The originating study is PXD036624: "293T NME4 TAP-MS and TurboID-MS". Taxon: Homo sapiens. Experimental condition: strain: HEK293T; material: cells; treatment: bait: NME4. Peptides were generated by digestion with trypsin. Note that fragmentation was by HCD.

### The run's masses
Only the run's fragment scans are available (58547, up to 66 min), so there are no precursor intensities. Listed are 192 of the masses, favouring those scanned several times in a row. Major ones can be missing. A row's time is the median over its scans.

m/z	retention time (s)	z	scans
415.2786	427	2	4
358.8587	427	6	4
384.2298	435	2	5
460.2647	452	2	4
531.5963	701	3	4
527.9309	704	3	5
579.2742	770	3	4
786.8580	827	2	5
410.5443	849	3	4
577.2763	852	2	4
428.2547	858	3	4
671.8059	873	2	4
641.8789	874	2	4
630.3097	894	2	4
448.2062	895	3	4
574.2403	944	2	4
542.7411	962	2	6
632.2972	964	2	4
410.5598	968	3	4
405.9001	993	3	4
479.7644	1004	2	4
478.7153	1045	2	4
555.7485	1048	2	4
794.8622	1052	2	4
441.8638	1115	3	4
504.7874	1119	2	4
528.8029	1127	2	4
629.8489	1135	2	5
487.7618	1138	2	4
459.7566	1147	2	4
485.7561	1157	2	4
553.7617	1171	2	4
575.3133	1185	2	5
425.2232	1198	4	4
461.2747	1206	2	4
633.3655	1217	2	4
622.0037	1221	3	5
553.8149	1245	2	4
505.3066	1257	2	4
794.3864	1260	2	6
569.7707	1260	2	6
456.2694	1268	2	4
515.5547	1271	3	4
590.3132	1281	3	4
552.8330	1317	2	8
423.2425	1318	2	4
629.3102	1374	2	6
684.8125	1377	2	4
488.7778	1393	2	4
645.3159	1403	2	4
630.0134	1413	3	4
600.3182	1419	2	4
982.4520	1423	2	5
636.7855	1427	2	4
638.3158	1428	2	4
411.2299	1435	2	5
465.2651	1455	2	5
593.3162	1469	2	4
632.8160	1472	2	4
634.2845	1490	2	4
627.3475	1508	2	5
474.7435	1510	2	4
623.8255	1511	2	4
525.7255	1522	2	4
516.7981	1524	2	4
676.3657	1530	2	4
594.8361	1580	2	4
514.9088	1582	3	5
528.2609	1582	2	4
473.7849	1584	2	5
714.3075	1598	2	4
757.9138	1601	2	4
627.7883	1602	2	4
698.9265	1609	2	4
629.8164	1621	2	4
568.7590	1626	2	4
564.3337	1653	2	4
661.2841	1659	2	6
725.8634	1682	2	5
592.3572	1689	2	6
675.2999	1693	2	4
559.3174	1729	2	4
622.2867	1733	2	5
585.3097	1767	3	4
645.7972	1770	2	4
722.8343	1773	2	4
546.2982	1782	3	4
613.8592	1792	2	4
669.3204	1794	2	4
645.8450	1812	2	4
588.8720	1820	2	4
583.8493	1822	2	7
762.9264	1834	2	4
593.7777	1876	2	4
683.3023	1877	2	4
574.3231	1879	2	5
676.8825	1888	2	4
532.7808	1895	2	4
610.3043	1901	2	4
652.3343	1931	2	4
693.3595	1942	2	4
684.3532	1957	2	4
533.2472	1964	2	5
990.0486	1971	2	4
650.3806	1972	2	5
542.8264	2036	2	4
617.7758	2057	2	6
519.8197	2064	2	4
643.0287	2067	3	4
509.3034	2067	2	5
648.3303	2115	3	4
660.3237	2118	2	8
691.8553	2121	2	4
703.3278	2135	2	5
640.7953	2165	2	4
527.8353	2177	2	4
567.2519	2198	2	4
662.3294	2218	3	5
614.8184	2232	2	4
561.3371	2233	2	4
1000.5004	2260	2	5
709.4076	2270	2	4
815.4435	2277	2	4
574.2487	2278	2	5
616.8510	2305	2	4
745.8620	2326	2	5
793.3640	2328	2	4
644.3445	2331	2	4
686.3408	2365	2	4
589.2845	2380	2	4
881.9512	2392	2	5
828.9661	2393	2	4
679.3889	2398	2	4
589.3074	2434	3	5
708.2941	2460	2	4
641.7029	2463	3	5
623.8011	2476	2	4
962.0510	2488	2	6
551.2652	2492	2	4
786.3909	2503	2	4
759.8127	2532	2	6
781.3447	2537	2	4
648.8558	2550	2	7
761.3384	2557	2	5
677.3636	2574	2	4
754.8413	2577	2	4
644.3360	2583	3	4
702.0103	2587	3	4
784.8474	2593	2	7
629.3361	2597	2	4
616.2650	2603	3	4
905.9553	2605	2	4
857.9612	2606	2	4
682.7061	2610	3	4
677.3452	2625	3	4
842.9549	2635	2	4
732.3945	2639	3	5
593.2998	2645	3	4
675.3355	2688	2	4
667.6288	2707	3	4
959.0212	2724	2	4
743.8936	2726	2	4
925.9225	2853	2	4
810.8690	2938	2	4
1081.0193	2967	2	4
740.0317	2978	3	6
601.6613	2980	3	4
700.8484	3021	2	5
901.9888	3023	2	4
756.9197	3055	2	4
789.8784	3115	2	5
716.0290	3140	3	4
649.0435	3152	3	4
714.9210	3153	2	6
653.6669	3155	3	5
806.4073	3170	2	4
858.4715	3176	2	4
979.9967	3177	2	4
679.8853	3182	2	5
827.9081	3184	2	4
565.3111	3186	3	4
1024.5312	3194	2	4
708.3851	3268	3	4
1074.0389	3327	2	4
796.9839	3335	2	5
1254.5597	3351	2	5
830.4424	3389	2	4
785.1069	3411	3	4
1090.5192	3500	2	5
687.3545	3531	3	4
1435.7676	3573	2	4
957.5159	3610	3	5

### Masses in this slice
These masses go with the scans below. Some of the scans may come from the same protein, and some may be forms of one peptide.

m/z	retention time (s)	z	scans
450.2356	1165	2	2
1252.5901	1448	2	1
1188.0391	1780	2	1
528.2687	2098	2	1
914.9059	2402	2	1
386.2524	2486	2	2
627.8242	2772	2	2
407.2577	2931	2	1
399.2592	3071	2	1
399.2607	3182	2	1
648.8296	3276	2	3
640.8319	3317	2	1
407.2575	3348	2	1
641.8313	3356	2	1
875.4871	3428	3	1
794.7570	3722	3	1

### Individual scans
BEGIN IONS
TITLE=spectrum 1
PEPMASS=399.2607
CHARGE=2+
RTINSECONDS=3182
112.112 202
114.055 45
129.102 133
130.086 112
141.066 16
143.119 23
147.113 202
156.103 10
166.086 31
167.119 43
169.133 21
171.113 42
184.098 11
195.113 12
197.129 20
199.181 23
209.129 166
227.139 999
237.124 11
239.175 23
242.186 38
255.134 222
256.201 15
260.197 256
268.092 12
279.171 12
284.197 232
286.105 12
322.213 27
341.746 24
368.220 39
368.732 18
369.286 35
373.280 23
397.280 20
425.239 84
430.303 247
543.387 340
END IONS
Best match: (+26)-DLLGIIK
Assignment confidence: likely
Protein: Small ribosomal subunit protein mS31 (MRPS31, Q92665) (or a close relative), if the peptide is right
Marked peaks:
ion	m/z
y1	147.11
y2	260.20
y3	373.28
y4	430.30
y5	543.39
b2	255.13
b3	368.22
b4	425.24
y1-H2O	129.10
y1-NH3	130.09
y2-H2O	242.19
b2-H2O	237.12
a1	114.06
a2	227.14
int(LG-CO)	143.12
int(LG)	171.11
int(LLG)	284.20
int(LLGI)	397.28

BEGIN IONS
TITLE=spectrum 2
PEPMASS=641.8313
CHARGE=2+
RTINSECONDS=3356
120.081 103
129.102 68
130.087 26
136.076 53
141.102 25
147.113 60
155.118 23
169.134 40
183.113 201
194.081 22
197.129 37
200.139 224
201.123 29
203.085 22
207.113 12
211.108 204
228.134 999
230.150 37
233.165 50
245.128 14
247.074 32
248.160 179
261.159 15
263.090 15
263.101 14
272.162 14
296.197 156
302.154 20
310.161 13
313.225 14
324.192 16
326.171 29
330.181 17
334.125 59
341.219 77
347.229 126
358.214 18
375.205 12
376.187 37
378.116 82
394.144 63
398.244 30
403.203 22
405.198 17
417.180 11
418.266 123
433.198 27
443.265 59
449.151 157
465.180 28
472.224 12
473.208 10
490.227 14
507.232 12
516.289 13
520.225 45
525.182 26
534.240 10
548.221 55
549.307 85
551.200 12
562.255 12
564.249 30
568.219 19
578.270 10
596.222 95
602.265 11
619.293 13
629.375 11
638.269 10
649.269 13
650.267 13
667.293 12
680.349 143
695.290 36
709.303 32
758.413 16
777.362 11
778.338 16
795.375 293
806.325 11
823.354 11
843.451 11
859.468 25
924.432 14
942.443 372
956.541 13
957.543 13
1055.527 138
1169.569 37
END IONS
Best match: LNIFDMMAVTK
Assignment confidence: near certain
Protein: Small ribosomal subunit protein mS31 (MRPS31, Q92665)
Marked peaks:
ion	m/z
y1	147.11
y2	248.16
y3	347.23
y4	418.27
y5	549.31
y6	680.35
y7	795.38
y8	942.44
y9	1055.53
y10	1169.57
b2	228.13
b3	341.22
y1-H2O	129.10
y1-NH3	130.09
y2-H2O	230.15
y7-H2O	777.36
y8-H2O	924.43
b2-NH3	211.11
b3-NH3	324.19
a2	200.14
a3	313.23
int(VT-H2O)	183.11
int(VT)	201.12
int(MA)	203.09
int(IF-CO)	233.17
int(DM)	247.07
int(IF)	261.16
int(MM)	263.09
int(FD)	263.10
int(AVT)	272.16
int(MAV)	302.15
int(MMA)	334.13
int(NIF)	375.21
int(IFD)	376.19
int(DMM)	378.12
int(FDM)	394.14
int(MAVT)	403.20
int(DMMA)	449.15
int(NIFD)	490.23
int(IFDM)	507.23
int(FDMM)	525.18
immonium F	120.08

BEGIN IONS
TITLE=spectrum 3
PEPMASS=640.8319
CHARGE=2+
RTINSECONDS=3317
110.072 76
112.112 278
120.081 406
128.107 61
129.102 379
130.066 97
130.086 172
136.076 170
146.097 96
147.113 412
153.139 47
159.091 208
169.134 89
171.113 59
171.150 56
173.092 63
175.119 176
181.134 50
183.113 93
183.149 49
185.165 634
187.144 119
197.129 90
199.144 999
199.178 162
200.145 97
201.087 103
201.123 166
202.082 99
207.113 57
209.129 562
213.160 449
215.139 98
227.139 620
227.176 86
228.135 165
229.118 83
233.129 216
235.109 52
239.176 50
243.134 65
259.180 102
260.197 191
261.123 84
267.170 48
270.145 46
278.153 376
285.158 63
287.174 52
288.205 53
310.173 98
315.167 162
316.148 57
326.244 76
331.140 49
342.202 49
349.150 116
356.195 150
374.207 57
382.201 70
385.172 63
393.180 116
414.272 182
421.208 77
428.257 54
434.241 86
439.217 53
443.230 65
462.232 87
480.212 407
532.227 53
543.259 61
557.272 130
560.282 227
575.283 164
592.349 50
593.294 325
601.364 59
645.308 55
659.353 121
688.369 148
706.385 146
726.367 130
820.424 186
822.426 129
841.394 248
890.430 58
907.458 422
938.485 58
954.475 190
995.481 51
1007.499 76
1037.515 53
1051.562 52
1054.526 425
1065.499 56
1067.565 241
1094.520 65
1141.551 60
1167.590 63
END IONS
Best match: (+26)-ISFSNIISDMK
Assignment confidence: very likely
Protein: Small ribosomal subunit protein mS31 (MRPS31, Q92665)
Marked peaks:
ion	m/z
y1	147.11
y2	278.15
y3	393.18
y4	480.21
y5	593.29
y6	706.39
y7	820.42
y8	907.46
y9	1054.53
y10	1141.55
b2	227.14
b3	374.21
b5	575.28
b6	688.37
y1-H2O	129.10
y1-NH3	130.09
y8-NH3	890.43
b2-H2O	209.13
b3-H2O	356.20
b4-H2O	443.23
b5-H2O	557.27
a1	112.11
a2	199.14
int(IS-H2O)	183.11
int(IS)	201.12
int(SN)	202.08
int(SF-CO)	207.11
int(II)	227.18
int(NI)	228.14
int(SF)	235.11
int(SNI)	315.17
int(ISD)	316.15
int(FSN-H2O)	331.14
int(FSN)	349.15
int(FSNI)	462.23
immonium F	120.08
a2 iso1	200.15

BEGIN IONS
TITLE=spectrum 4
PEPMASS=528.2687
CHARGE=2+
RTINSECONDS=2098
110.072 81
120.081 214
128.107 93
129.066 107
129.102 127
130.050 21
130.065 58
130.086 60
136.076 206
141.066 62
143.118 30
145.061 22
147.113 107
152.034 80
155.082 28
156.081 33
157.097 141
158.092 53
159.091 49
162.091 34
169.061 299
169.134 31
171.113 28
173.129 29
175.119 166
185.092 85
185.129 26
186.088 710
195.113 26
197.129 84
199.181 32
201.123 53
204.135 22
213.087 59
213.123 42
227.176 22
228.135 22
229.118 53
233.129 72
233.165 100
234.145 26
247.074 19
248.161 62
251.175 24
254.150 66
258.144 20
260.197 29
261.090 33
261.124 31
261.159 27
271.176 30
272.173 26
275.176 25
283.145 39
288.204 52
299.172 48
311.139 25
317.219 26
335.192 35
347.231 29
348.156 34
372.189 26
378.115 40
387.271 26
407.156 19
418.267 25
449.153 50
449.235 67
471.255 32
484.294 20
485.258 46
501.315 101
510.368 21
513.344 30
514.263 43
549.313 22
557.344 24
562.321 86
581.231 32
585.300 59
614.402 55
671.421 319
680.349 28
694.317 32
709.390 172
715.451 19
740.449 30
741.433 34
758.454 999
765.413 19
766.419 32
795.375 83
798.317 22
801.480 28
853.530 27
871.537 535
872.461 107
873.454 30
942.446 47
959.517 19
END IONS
Compared with scan 2, this peptide measures about 227.13 Da lighter. The peaks in common include that scan's y1, y2, y3, y4, y5, y6, y7 and y8.
Best match: IFDMMAVTK
Assignment confidence: very likely
Protein: Small ribosomal subunit protein mS31 (MRPS31, Q92665)
Marked peaks:
ion	m/z
y1	147.11
y2	248.16
y3	347.23
y4	418.27
y5	549.31
y6	680.35
y7	795.38
y8	942.45
b2	261.16
y1-H2O	129.10
y1-NH3	130.09
y4-NH3²⁺	201.12
a2	233.17
immonium F	120.08

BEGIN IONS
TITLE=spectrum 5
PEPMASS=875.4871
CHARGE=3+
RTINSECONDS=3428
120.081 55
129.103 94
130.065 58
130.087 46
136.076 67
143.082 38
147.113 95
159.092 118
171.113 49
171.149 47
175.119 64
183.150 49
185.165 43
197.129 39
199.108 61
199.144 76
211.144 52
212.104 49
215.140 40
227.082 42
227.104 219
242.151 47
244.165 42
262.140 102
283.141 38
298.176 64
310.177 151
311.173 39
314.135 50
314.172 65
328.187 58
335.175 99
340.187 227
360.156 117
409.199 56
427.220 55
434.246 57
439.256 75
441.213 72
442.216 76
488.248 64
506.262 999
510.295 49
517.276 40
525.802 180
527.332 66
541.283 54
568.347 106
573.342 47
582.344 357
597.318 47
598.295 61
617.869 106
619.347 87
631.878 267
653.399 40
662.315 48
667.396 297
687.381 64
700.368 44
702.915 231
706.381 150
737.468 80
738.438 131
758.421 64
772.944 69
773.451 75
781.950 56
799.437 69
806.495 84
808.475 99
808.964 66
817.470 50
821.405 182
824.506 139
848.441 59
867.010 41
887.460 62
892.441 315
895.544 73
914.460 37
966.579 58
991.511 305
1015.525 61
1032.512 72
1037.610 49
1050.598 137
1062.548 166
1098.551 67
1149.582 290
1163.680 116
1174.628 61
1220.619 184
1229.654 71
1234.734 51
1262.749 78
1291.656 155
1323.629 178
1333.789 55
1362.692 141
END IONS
Best match: KRIEPLSPELVAAASAVADSLPFDK
Assignment confidence: near certain
Protein: Small ribosomal subunit protein mS31 (MRPS31, Q92665)
Marked peaks:
ion	m/z
y1	147.11
y2	262.14
y4	506.26
y5	619.35
y5²⁺	310.18
y6	706.38
y7	821.41
y8	892.44
y9	991.51
y10	1062.55
y11	1149.58
y12	1220.62
y13	1291.66
y14	1362.69
b4	527.33
b6	737.47
b7	824.51
b9	1050.60
b9²⁺	525.80
b10	1163.68
b10²⁺	582.34
b11	1262.75
b11²⁺	631.88
b12	1333.79
b12²⁺	667.40
b13²⁺	702.92
b14²⁺	738.44
b15²⁺	781.95
b16²⁺	817.47
b17²⁺	867.01
y1-H2O	129.10
y1-NH3	130.09
y4-H2O	488.25
b7-H2O	806.50
b10-H2O²⁺	573.34
b15-H2O²⁺	772.94
int(AA)	143.08
int(VA)	171.11
int(PL-CO)	183.15
int(EP-CO)	199.11
int(PL)	211.14
int(EP)	227.10
int(VAA)	242.15
int(PLS)	298.18
int(SPE)	314.14
int(IEP)	340.19
int(PFD)	360.16
int(EPLS)	427.22
int(PELV)	439.26
int(PELVA)	510.30
immonium F	120.08
b15-H2O²⁺ iso1	773.45

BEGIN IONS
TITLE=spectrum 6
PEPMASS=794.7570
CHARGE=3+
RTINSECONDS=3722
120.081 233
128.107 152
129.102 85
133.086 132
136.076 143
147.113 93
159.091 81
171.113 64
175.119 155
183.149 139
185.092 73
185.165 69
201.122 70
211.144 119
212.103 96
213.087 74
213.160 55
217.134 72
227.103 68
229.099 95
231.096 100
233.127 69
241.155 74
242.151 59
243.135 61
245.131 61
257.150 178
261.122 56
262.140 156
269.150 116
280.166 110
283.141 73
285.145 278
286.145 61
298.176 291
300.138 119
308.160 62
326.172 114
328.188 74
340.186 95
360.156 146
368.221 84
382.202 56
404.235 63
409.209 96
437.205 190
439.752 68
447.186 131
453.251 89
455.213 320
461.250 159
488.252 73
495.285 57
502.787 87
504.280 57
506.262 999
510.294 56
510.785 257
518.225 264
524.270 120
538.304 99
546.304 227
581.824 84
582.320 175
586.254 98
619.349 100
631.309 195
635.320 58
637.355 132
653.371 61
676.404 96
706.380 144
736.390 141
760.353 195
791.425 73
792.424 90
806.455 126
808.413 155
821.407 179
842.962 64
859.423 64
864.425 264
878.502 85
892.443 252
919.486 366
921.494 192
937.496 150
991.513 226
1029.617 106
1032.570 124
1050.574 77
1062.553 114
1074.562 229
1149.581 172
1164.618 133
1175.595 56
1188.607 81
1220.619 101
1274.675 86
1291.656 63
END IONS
Compared with scan 5, this peptide measures about 242.19 Da lighter. The peaks in common include scan 5's y6, y7, y8, y9, y10, y11, y12 and y13. Moved by the same mass: scan 5's b4 to 285.15 (b2 here), b6 to 495.29 (b4 here), b7 to 582.32 (b5 here), b9 to 808.41 (b7 here), b10 to 921.49 (b8 here).
Best match: (ac)-IEPLSPELVAAASAVADSLPFDK
Assignment confidence: likely
Protein: Small ribosomal subunit protein mS31 (MRPS31, Q92665), if the peptide is right
Marked peaks:
ion	m/z
y1	147.11
y2	262.14
y3	409.21
y4	506.26
y5	619.35
y6	706.38
y7	821.41
y8	892.44
y9	991.51
y10	1062.55
y11	1149.58
y12	1220.62
y13	1291.66
b2	285.15
b3	382.20
b4	495.29
b5	582.32
b7	808.41
b8	921.49
y1-H2O	129.10
y4-H2O	488.25
a1	128.11
a2	257.15
int(VAA)	242.15
int(PLS-H2O)	280.17
int(PLS)	298.18
int(EPL)	340.19
int(PFD)	360.16
int(PELVA)	510.29
int(PLSPE)	524.27
int(PLSPEL)	637.36
immonium F	120.08

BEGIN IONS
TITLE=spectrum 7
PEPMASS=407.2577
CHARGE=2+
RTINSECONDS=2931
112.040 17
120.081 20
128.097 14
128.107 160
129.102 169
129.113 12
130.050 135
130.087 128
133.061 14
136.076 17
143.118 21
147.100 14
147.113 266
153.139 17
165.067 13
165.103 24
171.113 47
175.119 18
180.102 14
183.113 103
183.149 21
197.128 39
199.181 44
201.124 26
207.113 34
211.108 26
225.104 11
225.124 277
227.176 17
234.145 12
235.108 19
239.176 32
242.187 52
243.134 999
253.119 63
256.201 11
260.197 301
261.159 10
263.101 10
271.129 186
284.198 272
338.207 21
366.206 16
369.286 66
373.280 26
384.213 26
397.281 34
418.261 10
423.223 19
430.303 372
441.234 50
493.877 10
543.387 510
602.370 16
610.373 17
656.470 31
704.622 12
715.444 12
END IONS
Best match: (ac)-DLLGIIK
Assignment confidence: likely
Protein: Small ribosomal subunit protein mS31 (MRPS31, Q92665) (or a close relative), if the peptide is right
Marked peaks:
ion	m/z
y1	147.11
y2	260.20
y3	373.28
y4	430.30
y5	543.39
y6	656.47
b2	271.13
b3	384.21
b4	441.23
y1-H2O	129.10
y1-NH3	130.09
y2-H2O	242.19
b2-H2O	253.12
b3-H2O	366.21
b4-H2O	423.22
a1	130.05
a2	243.13
int(LG-CO)	143.12
int(LG)	171.11
int(LL-CO)	199.18
int(LL)	227.18
int(LLG)	284.20
int(LLGI)	397.28

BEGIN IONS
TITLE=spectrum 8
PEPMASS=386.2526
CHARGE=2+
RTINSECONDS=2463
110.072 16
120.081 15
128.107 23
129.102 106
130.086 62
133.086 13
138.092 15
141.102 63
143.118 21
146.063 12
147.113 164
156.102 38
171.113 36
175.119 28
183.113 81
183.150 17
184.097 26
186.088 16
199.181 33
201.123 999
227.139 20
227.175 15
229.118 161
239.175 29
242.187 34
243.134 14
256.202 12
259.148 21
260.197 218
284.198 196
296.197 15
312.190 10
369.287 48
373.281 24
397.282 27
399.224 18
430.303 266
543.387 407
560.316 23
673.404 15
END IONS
Best match: DLLGIIK
Assignment confidence: near certain
Protein: Small ribosomal subunit protein mS31 (MRPS31, Q92665) (or a close relative)
Marked peaks:
ion	m/z
y1	147.11
y2	260.20
y3	373.28
y4	430.30
y5	543.39
b2	229.12
b4	399.22
y1-H2O	129.10
y1-NH3	130.09
y2-H2O	242.19
a2	201.12
int(LG-CO)	143.12
int(LG)	171.11
int(LL-CO)	199.18
int(LL)	227.18
int(LLG)	284.20
int(LLGI)	397.28

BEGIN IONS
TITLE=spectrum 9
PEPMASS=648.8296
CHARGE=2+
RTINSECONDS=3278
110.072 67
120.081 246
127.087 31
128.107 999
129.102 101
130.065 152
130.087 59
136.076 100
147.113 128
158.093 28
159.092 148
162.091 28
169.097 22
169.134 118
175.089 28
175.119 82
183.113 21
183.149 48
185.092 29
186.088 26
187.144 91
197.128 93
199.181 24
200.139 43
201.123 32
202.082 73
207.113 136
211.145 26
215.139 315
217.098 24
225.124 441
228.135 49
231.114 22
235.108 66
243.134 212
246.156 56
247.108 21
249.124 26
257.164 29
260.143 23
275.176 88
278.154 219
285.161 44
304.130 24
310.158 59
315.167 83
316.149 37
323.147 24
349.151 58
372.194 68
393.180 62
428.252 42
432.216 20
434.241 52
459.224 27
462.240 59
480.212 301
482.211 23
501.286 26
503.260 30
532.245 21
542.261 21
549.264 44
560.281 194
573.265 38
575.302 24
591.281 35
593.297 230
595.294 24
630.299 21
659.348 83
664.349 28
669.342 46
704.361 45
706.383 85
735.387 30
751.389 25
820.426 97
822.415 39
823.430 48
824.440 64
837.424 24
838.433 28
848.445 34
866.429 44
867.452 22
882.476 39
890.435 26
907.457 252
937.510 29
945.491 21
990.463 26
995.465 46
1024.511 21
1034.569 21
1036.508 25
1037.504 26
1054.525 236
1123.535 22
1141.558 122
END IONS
Relative to scan 3, this peptide measures about 16.00 Da heavier. Recurring here: that scan's y3, y4, y5, y6, y7, y8, y9 and y10. Shifted by that mass: that scan's b2 to 243.13, b5 to 591.28, b6 to 704.36.
Best match: (ac)-ISFSNIISDMK
Assignment confidence: very likely
Protein: Small ribosomal subunit protein mS31 (MRPS31, Q92665)
Marked peaks:
ion	m/z
y1	147.11
y2	278.15
y3	393.18
y4	480.21
y5	593.30
y6	706.38
y7	820.43
y8	907.46
y9	1054.53
y10	1141.56
b2	243.13
b5	591.28
b6	704.36
y1-H2O	129.10
y1-NH3	130.09
y2-H2O	260.14
y8-NH3	890.44
y9-H2O	1036.51
y9-NH3	1037.50
b2-H2O	225.12
b3-H2O	372.19
b4-H2O	459.22
b5-H2O	573.27
a1	128.11
a2	215.14
int(IS-H2O)	183.11
int(NI-CO)	200.14
int(IS)	201.12
int(SN)	202.08
int(SF-CO)	207.11
int(SF-H2O)	217.10
int(NI)	228.14
int(SF)	235.11
int(SNI)	315.17
int(ISD)	316.15
int(FSN)	349.15
int(SNII)	428.25
immonium F	120.08

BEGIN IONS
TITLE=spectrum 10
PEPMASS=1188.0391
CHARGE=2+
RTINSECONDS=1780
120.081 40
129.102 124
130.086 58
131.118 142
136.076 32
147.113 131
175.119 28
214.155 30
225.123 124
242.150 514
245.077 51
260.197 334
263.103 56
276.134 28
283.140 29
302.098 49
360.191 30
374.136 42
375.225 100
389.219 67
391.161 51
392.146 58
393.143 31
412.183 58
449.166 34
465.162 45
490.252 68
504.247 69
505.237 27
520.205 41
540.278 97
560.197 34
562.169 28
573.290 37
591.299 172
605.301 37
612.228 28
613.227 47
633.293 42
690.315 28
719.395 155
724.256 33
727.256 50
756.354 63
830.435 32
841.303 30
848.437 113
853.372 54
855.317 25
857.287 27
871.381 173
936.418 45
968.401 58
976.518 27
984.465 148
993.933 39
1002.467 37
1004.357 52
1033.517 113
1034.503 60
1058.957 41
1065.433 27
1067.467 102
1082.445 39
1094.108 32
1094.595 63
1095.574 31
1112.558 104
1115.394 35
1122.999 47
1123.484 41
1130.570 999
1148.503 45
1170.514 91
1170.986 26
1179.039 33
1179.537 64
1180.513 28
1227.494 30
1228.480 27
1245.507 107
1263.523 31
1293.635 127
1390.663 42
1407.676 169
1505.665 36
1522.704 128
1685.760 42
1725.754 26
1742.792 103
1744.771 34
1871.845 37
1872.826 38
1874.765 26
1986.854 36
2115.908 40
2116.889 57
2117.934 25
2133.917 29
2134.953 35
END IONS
Best match: IQFDEGYDNYPGQEKTDDLK
Assignment confidence: near certain
Protein: Small ribosomal subunit protein mS31 (MRPS31, Q92665)
Marked peaks:
ion	m/z
y1	147.11
y2	260.20
y3	375.23
y4	490.25
y5	591.30
y6	719.40
y7	848.44
y9	1033.52
y10	1130.57
y11	1293.64
y12	1407.68
y13	1522.70
y14	1685.76
y15	1742.79
y16	1871.85
y16²⁺	936.42
y17	1986.85
y17²⁺	993.93
y18	2133.92
y18²⁺	1067.47
b2	242.15
b3	389.22
b4	504.25
b5	633.29
b6	690.32
b7	853.37
b8	968.40
b9	1082.45
b10	1245.51
y1-H2O	129.10
y1-NH3	130.09
y5-H2O	573.29
y7-H2O	830.44
y10-H2O	1112.56
y12-NH3	1390.66
y13-NH3	1505.67
y15-NH3	1725.75
y18-NH3	2116.89
y18-NH3²⁺	1058.96
b2-NH3	225.12
b10-H2O	1227.49
b10-NH3	1228.48
a2	214.16
precursor-H2O²⁺	1179.04
int(DE)	245.08
int(FD)	263.10
int(QF)	276.13
int(PGQ)	283.14
int(DEG)	302.10
int(FDE-H2O)	374.14
int(QFD)	391.16
int(FDE)	392.15
int(YDN)	393.14
int(PGQE)	412.18
int(FDEG)	449.17
int(DEGY)	465.16
int(QFDE)	520.21
int(PGQEK)	540.28
immonium F	120.08
immonium Y	136.08
precursor-H2O²⁺ iso1	1179.54

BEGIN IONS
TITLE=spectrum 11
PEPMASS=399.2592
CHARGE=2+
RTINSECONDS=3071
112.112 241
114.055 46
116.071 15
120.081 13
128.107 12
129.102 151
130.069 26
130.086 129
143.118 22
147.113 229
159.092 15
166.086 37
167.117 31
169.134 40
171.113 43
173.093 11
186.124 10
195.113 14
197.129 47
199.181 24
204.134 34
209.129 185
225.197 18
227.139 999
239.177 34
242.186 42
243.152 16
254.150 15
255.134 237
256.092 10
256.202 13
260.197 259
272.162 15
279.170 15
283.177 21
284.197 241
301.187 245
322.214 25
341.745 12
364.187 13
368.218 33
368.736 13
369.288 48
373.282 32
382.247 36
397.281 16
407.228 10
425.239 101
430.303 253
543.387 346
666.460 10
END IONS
Compared with scan 8, this peptide measures about 26.01 Da heavier. Shared peaks include that scan's y1, y2, y3, y4 and y5. Shifted by that mass: that scan's b2 to 255.13, b4 to 425.24.
Best match: (+26)-DLLGIIK
Assignment confidence: very likely
Protein: Small ribosomal subunit protein mS31 (MRPS31, Q92665) (or a close relative)
Marked peaks:
ion	m/z
y1	147.11
y2	260.20
y3	373.28
y4	430.30
y5	543.39
b2	255.13
b3	368.22
b4	425.24
y1-H2O	129.10
y1-NH3	130.09
y2-H2O	242.19
b4-H2O	407.23
a1	114.06
a2	227.14
int(LG-CO)	143.12
int(LG)	171.11
int(LLG)	284.20
int(LLGI)	397.28

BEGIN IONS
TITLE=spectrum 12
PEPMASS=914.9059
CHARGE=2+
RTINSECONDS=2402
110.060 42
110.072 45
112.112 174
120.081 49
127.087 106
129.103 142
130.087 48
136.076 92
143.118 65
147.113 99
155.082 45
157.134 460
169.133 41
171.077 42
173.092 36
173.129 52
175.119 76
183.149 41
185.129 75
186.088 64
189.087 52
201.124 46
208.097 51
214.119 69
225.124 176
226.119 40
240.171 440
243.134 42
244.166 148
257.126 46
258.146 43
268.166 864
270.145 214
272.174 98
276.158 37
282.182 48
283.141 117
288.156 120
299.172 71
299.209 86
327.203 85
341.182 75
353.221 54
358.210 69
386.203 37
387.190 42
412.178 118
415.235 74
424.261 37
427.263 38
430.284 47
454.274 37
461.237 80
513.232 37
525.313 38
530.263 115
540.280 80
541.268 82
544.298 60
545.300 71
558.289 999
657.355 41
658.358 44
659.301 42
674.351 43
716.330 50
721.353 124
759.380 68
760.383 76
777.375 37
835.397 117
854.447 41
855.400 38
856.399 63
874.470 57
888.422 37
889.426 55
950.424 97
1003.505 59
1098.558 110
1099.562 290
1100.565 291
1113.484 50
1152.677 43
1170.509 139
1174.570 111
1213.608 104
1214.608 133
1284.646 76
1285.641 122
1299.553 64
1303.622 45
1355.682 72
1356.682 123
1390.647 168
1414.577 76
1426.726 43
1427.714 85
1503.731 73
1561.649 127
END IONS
Best match: (+26)-IQFDEGYDNYPGQEK
Assignment confidence: very likely
Protein: Small ribosomal subunit protein mS31 (MRPS31, Q92665)
Marked peaks:
ion	m/z
y1	147.11
y2	276.16
y4	461.24
y5	558.29
y6	721.35
y7	835.40
y8	950.42
y9	1113.48
y10	1170.51
y11	1299.55
y12	1414.58
y13	1561.65
b2	268.17
b3	415.24
b4	530.26
b5	659.30
b6	716.33
y1-H2O	129.10
y1-NH3	130.09
y2-H2O	258.15
y3-H2O	386.20
y3-NH3	387.19
y5-H2O	540.28
y5-NH3	541.27
b4-NH3	513.23
a1	112.11
a2	240.17
int(PG-CO)	127.09
int(PG)	155.08
int(GQ)	186.09
int(PGQ)	283.14
immonium F	120.08
immonium Y	136.08

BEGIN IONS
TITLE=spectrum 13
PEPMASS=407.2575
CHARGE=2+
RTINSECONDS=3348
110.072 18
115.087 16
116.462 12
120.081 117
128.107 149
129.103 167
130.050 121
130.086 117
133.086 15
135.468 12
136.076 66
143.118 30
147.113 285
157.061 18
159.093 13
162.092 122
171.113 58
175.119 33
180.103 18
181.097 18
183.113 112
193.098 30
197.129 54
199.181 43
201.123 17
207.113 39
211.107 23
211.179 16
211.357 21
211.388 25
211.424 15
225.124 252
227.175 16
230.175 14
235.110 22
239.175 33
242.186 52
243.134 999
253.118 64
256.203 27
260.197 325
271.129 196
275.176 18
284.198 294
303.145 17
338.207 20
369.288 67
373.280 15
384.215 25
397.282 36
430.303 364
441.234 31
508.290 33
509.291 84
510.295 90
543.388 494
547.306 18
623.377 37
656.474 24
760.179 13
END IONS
Compared with scan 8, this peptide measures about 42.01 Da heavier. The peaks in common include that scan's y1, y2, y3, y4 and y5. Moved by the same mass: scan 8's b2 to 271.13, b4 to 441.23.
Best match: (ac)-DLLGIIK
Assignment confidence: very likely
Protein: Small ribosomal subunit protein mS31 (MRPS31, Q92665) (or a close relative)
Marked peaks:
ion	m/z
y1	147.11
y2	260.20
y3	373.28
y4	430.30
y5	543.39
y6	656.47
b2	271.13
b3	384.22
b4	441.23
y1-H2O	129.10
y1-NH3	130.09
y2-H2O	242.19
b2-H2O	253.12
a1	130.05
a2	243.13
int(LG-CO)	143.12
int(LG)	171.11
int(LL-CO)	199.18
int(LL)	227.18
int(LLG)	284.20
int(LLGI)	397.28

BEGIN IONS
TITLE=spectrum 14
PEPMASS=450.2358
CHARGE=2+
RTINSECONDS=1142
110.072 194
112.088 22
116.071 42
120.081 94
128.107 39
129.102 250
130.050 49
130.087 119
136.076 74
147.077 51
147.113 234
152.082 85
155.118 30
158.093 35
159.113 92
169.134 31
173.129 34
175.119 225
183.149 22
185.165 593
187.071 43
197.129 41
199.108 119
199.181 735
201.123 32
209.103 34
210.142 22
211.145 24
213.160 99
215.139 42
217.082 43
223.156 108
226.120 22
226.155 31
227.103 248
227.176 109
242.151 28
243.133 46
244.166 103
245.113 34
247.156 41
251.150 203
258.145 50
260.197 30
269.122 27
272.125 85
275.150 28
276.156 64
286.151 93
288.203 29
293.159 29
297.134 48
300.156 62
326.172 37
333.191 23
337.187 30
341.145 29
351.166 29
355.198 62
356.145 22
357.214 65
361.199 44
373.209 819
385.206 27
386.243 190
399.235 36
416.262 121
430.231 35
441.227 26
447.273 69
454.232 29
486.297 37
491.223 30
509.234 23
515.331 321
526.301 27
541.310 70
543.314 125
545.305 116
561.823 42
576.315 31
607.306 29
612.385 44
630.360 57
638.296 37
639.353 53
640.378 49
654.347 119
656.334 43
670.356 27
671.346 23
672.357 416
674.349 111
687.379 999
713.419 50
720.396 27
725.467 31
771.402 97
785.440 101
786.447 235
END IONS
Best match: (ac)-HLESFPK
Assignment confidence: toss-up
Protein: Small ribosomal subunit protein mS31 (MRPS31, Q92665), if the peptide is right
Marked peaks:
ion	m/z
y1	147.11
y2	244.17
y5	607.31
y6	720.40
b2	293.16
b4	509.23
y1-H2O	129.10
y1-NH3	130.09
y2-H2O	226.16
b2-H2O	275.15
b4-H2O	491.22
b5-H2O	638.30
a1	152.08
precursor-H2O²⁺	441.23
immonium H	110.07
immonium F	120.08

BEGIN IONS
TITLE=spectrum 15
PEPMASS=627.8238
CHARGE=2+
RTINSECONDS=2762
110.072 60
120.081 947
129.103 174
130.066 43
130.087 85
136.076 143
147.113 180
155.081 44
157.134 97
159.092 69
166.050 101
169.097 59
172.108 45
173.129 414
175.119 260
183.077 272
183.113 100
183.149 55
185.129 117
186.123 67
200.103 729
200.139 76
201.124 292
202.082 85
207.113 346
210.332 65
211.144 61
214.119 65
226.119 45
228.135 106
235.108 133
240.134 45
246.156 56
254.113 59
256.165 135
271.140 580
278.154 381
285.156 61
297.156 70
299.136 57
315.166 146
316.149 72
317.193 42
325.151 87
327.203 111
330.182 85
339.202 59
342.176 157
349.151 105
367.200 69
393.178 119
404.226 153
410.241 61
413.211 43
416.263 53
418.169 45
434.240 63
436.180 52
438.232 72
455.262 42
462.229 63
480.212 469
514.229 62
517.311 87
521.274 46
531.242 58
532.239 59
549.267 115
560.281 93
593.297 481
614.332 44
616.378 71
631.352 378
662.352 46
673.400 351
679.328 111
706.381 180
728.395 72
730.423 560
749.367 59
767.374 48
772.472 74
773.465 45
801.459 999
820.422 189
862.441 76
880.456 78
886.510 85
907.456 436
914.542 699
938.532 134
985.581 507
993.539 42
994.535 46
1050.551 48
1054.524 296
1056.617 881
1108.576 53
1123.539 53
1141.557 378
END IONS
Against scan 3, the neutral mass is about 26.02 Da lighter. Recurring here: that scan's y3, y4, y5, y6, y7, y8, y9 and y10. Moved by the same mass: that scan's b2 to 201.12, b5 to 549.27, b6 to 662.35.
Best match: ISFSNIISDMK
Assignment confidence: near certain
Protein: Small ribosomal subunit protein mS31 (MRPS31, Q92665)
Marked peaks:
ion	m/z
y1	147.11
y2	278.15
y3	393.18
y4	480.21
y5	593.30
y5²⁺	297.16
y6	706.38
y7	820.42
y8	907.46
y9	1054.52
y10	1141.56
b2	201.12
b5	549.27
b6	662.35
y1-H2O	129.10
y1-NH3	130.09
y10-H2O	1123.54
b2-H2O	183.11
b3-H2O	330.18
b5-NH3	532.24
a2	173.13
a5	521.27
int(SNI)	315.17
int(ISD)	316.15
int(FSN)	349.15
int(SFSN)	436.18
immonium F	120.08
Probably co-isolated: AQAALAVNISAAR [z=2] - y1 175.12, b2 200.10, y2 246.16, b3 271.14, y3 317.19, b4 342.18, y4 404.23, b5 455.26, y5 517.31, y6 631.35, y7 730.42, y8 801.46, y9 914.54, y10 985.58, y11 1056.62

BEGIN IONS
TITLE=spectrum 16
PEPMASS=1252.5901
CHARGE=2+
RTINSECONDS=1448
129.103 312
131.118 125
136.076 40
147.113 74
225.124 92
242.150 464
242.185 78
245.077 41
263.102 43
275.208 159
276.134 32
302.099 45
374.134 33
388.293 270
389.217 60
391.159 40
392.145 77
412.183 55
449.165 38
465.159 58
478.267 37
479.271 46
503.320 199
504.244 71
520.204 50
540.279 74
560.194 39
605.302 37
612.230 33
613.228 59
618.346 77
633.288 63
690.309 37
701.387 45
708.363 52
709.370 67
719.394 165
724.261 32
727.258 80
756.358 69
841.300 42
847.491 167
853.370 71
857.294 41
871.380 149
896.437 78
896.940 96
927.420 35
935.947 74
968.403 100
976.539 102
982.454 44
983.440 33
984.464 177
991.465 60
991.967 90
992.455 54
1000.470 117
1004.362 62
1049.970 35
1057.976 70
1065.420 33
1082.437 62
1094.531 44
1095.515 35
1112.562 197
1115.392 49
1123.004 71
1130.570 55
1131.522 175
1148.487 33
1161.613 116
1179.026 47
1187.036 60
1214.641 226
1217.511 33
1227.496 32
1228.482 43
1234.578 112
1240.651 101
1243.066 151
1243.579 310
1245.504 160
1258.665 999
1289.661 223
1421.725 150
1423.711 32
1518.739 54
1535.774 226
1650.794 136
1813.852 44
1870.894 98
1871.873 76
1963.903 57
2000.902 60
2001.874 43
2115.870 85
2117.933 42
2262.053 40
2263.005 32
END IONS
Best match: IQFDEGYDNYPGQEKTDDLKK selected as M+1
Assignment confidence: near certain
Protein: Small ribosomal subunit protein mS31 (MRPS31, Q92665)
Marked peaks:
ion	m/z
y1	147.11
y2	275.21
y3	388.29
y4	503.32
y5	618.35
y6	719.39
y7	847.49
y8	976.54
y10	1161.61
y11	1258.67
y12	1421.73
y13	1535.77
y14	1650.79
y15	1813.85
y16	1870.89
y16²⁺	935.95
y17²⁺	1000.47
y18²⁺	1057.98
y19	2262.05
y19²⁺	1131.52
b2	242.15
b3	389.22
b4	504.24
b5	633.29
b6	690.31
b7	853.37
b8	968.40
b9	1082.44
b10	1245.50
b18	2115.87
b20²⁺	1179.03
y1-H2O	129.10
y6-H2O	701.39
y11-H2O	1240.65
y13-NH3	1518.74
y16-NH3²⁺	927.42
y17-H2O²⁺	991.47
y17-NH3²⁺	991.97
y19-NH3²⁺	1123.00
y20-NH3²⁺	1187.04
b2-NH3	225.12
b9-NH3	1065.42
b10-H2O	1227.50
b10-NH3	1228.48
a10	1217.51
precursor-H2O²⁺	1243.07
precursor-NH3²⁺	1243.58
int(LK)	242.19
int(DE)	245.08
int(FD)	263.10
int(QF)	276.13
int(DEG)	302.10
int(FDE-H2O)	374.13
int(QFD)	391.16
int(FDE)	392.15
int(PGQE)	412.18
int(FDEG)	449.17
int(DEGY)	465.16
int(QFDE)	520.20
int(PGQEK)	540.28
immonium Y	136.08

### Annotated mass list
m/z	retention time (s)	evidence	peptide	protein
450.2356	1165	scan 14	(ac)-HLESFPK (only a guess)	MRPS31, if the peptide is right
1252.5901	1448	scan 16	IQFDEGYDNYPGQEKTDDLKK selected as M+1	MRPS31
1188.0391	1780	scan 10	IQFDEGYDNYPGQEKTDDLK	MRPS31
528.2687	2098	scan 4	IFDMMAVTK	MRPS31
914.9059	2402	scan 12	(+26)-IQFDEGYDNYPGQEK	MRPS31
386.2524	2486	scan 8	DLLGIIK	MRPS31 (or a close relative)
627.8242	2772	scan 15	ISFSNIISDMK	MRPS31
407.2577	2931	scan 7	(ac)-DLLGIIK (uncertain)	MRPS31 (or a close relative), if the peptide is right
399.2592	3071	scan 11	(+26)-DLLGIIK	MRPS31 (or a close relative)
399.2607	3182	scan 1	(+26)-DLLGIIK (uncertain)	MRPS31 (or a close relative), if the peptide is right
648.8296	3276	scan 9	(ac)-ISFSNIISDMK	MRPS31
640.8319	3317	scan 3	(+26)-ISFSNIISDMK	MRPS31
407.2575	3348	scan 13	(ac)-DLLGIIK	MRPS31 (or a close relative)
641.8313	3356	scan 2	LNIFDMMAVTK	MRPS31
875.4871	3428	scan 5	KRIEPLSPELVAAASAVADSLPFDK	MRPS31
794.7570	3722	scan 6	(ac)-IEPLSPELVAAASAVADSLPFDK (uncertain)	MRPS31, if the peptide is right

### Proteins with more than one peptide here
- Scans 2, 3, 4, 5, 8, 9, 10, 11, 12, 13, 15 and 16: 8 peptides of Small ribosomal subunit protein mS31 (MRPS31, Q92665). These scans cover residues 98-104, 146-170, 199-209, 226-246 and 256-266 of its 395 residues. 1 of the peptides could also come from a close relative. Scans 1, 6, 7 and 14 may belong here too.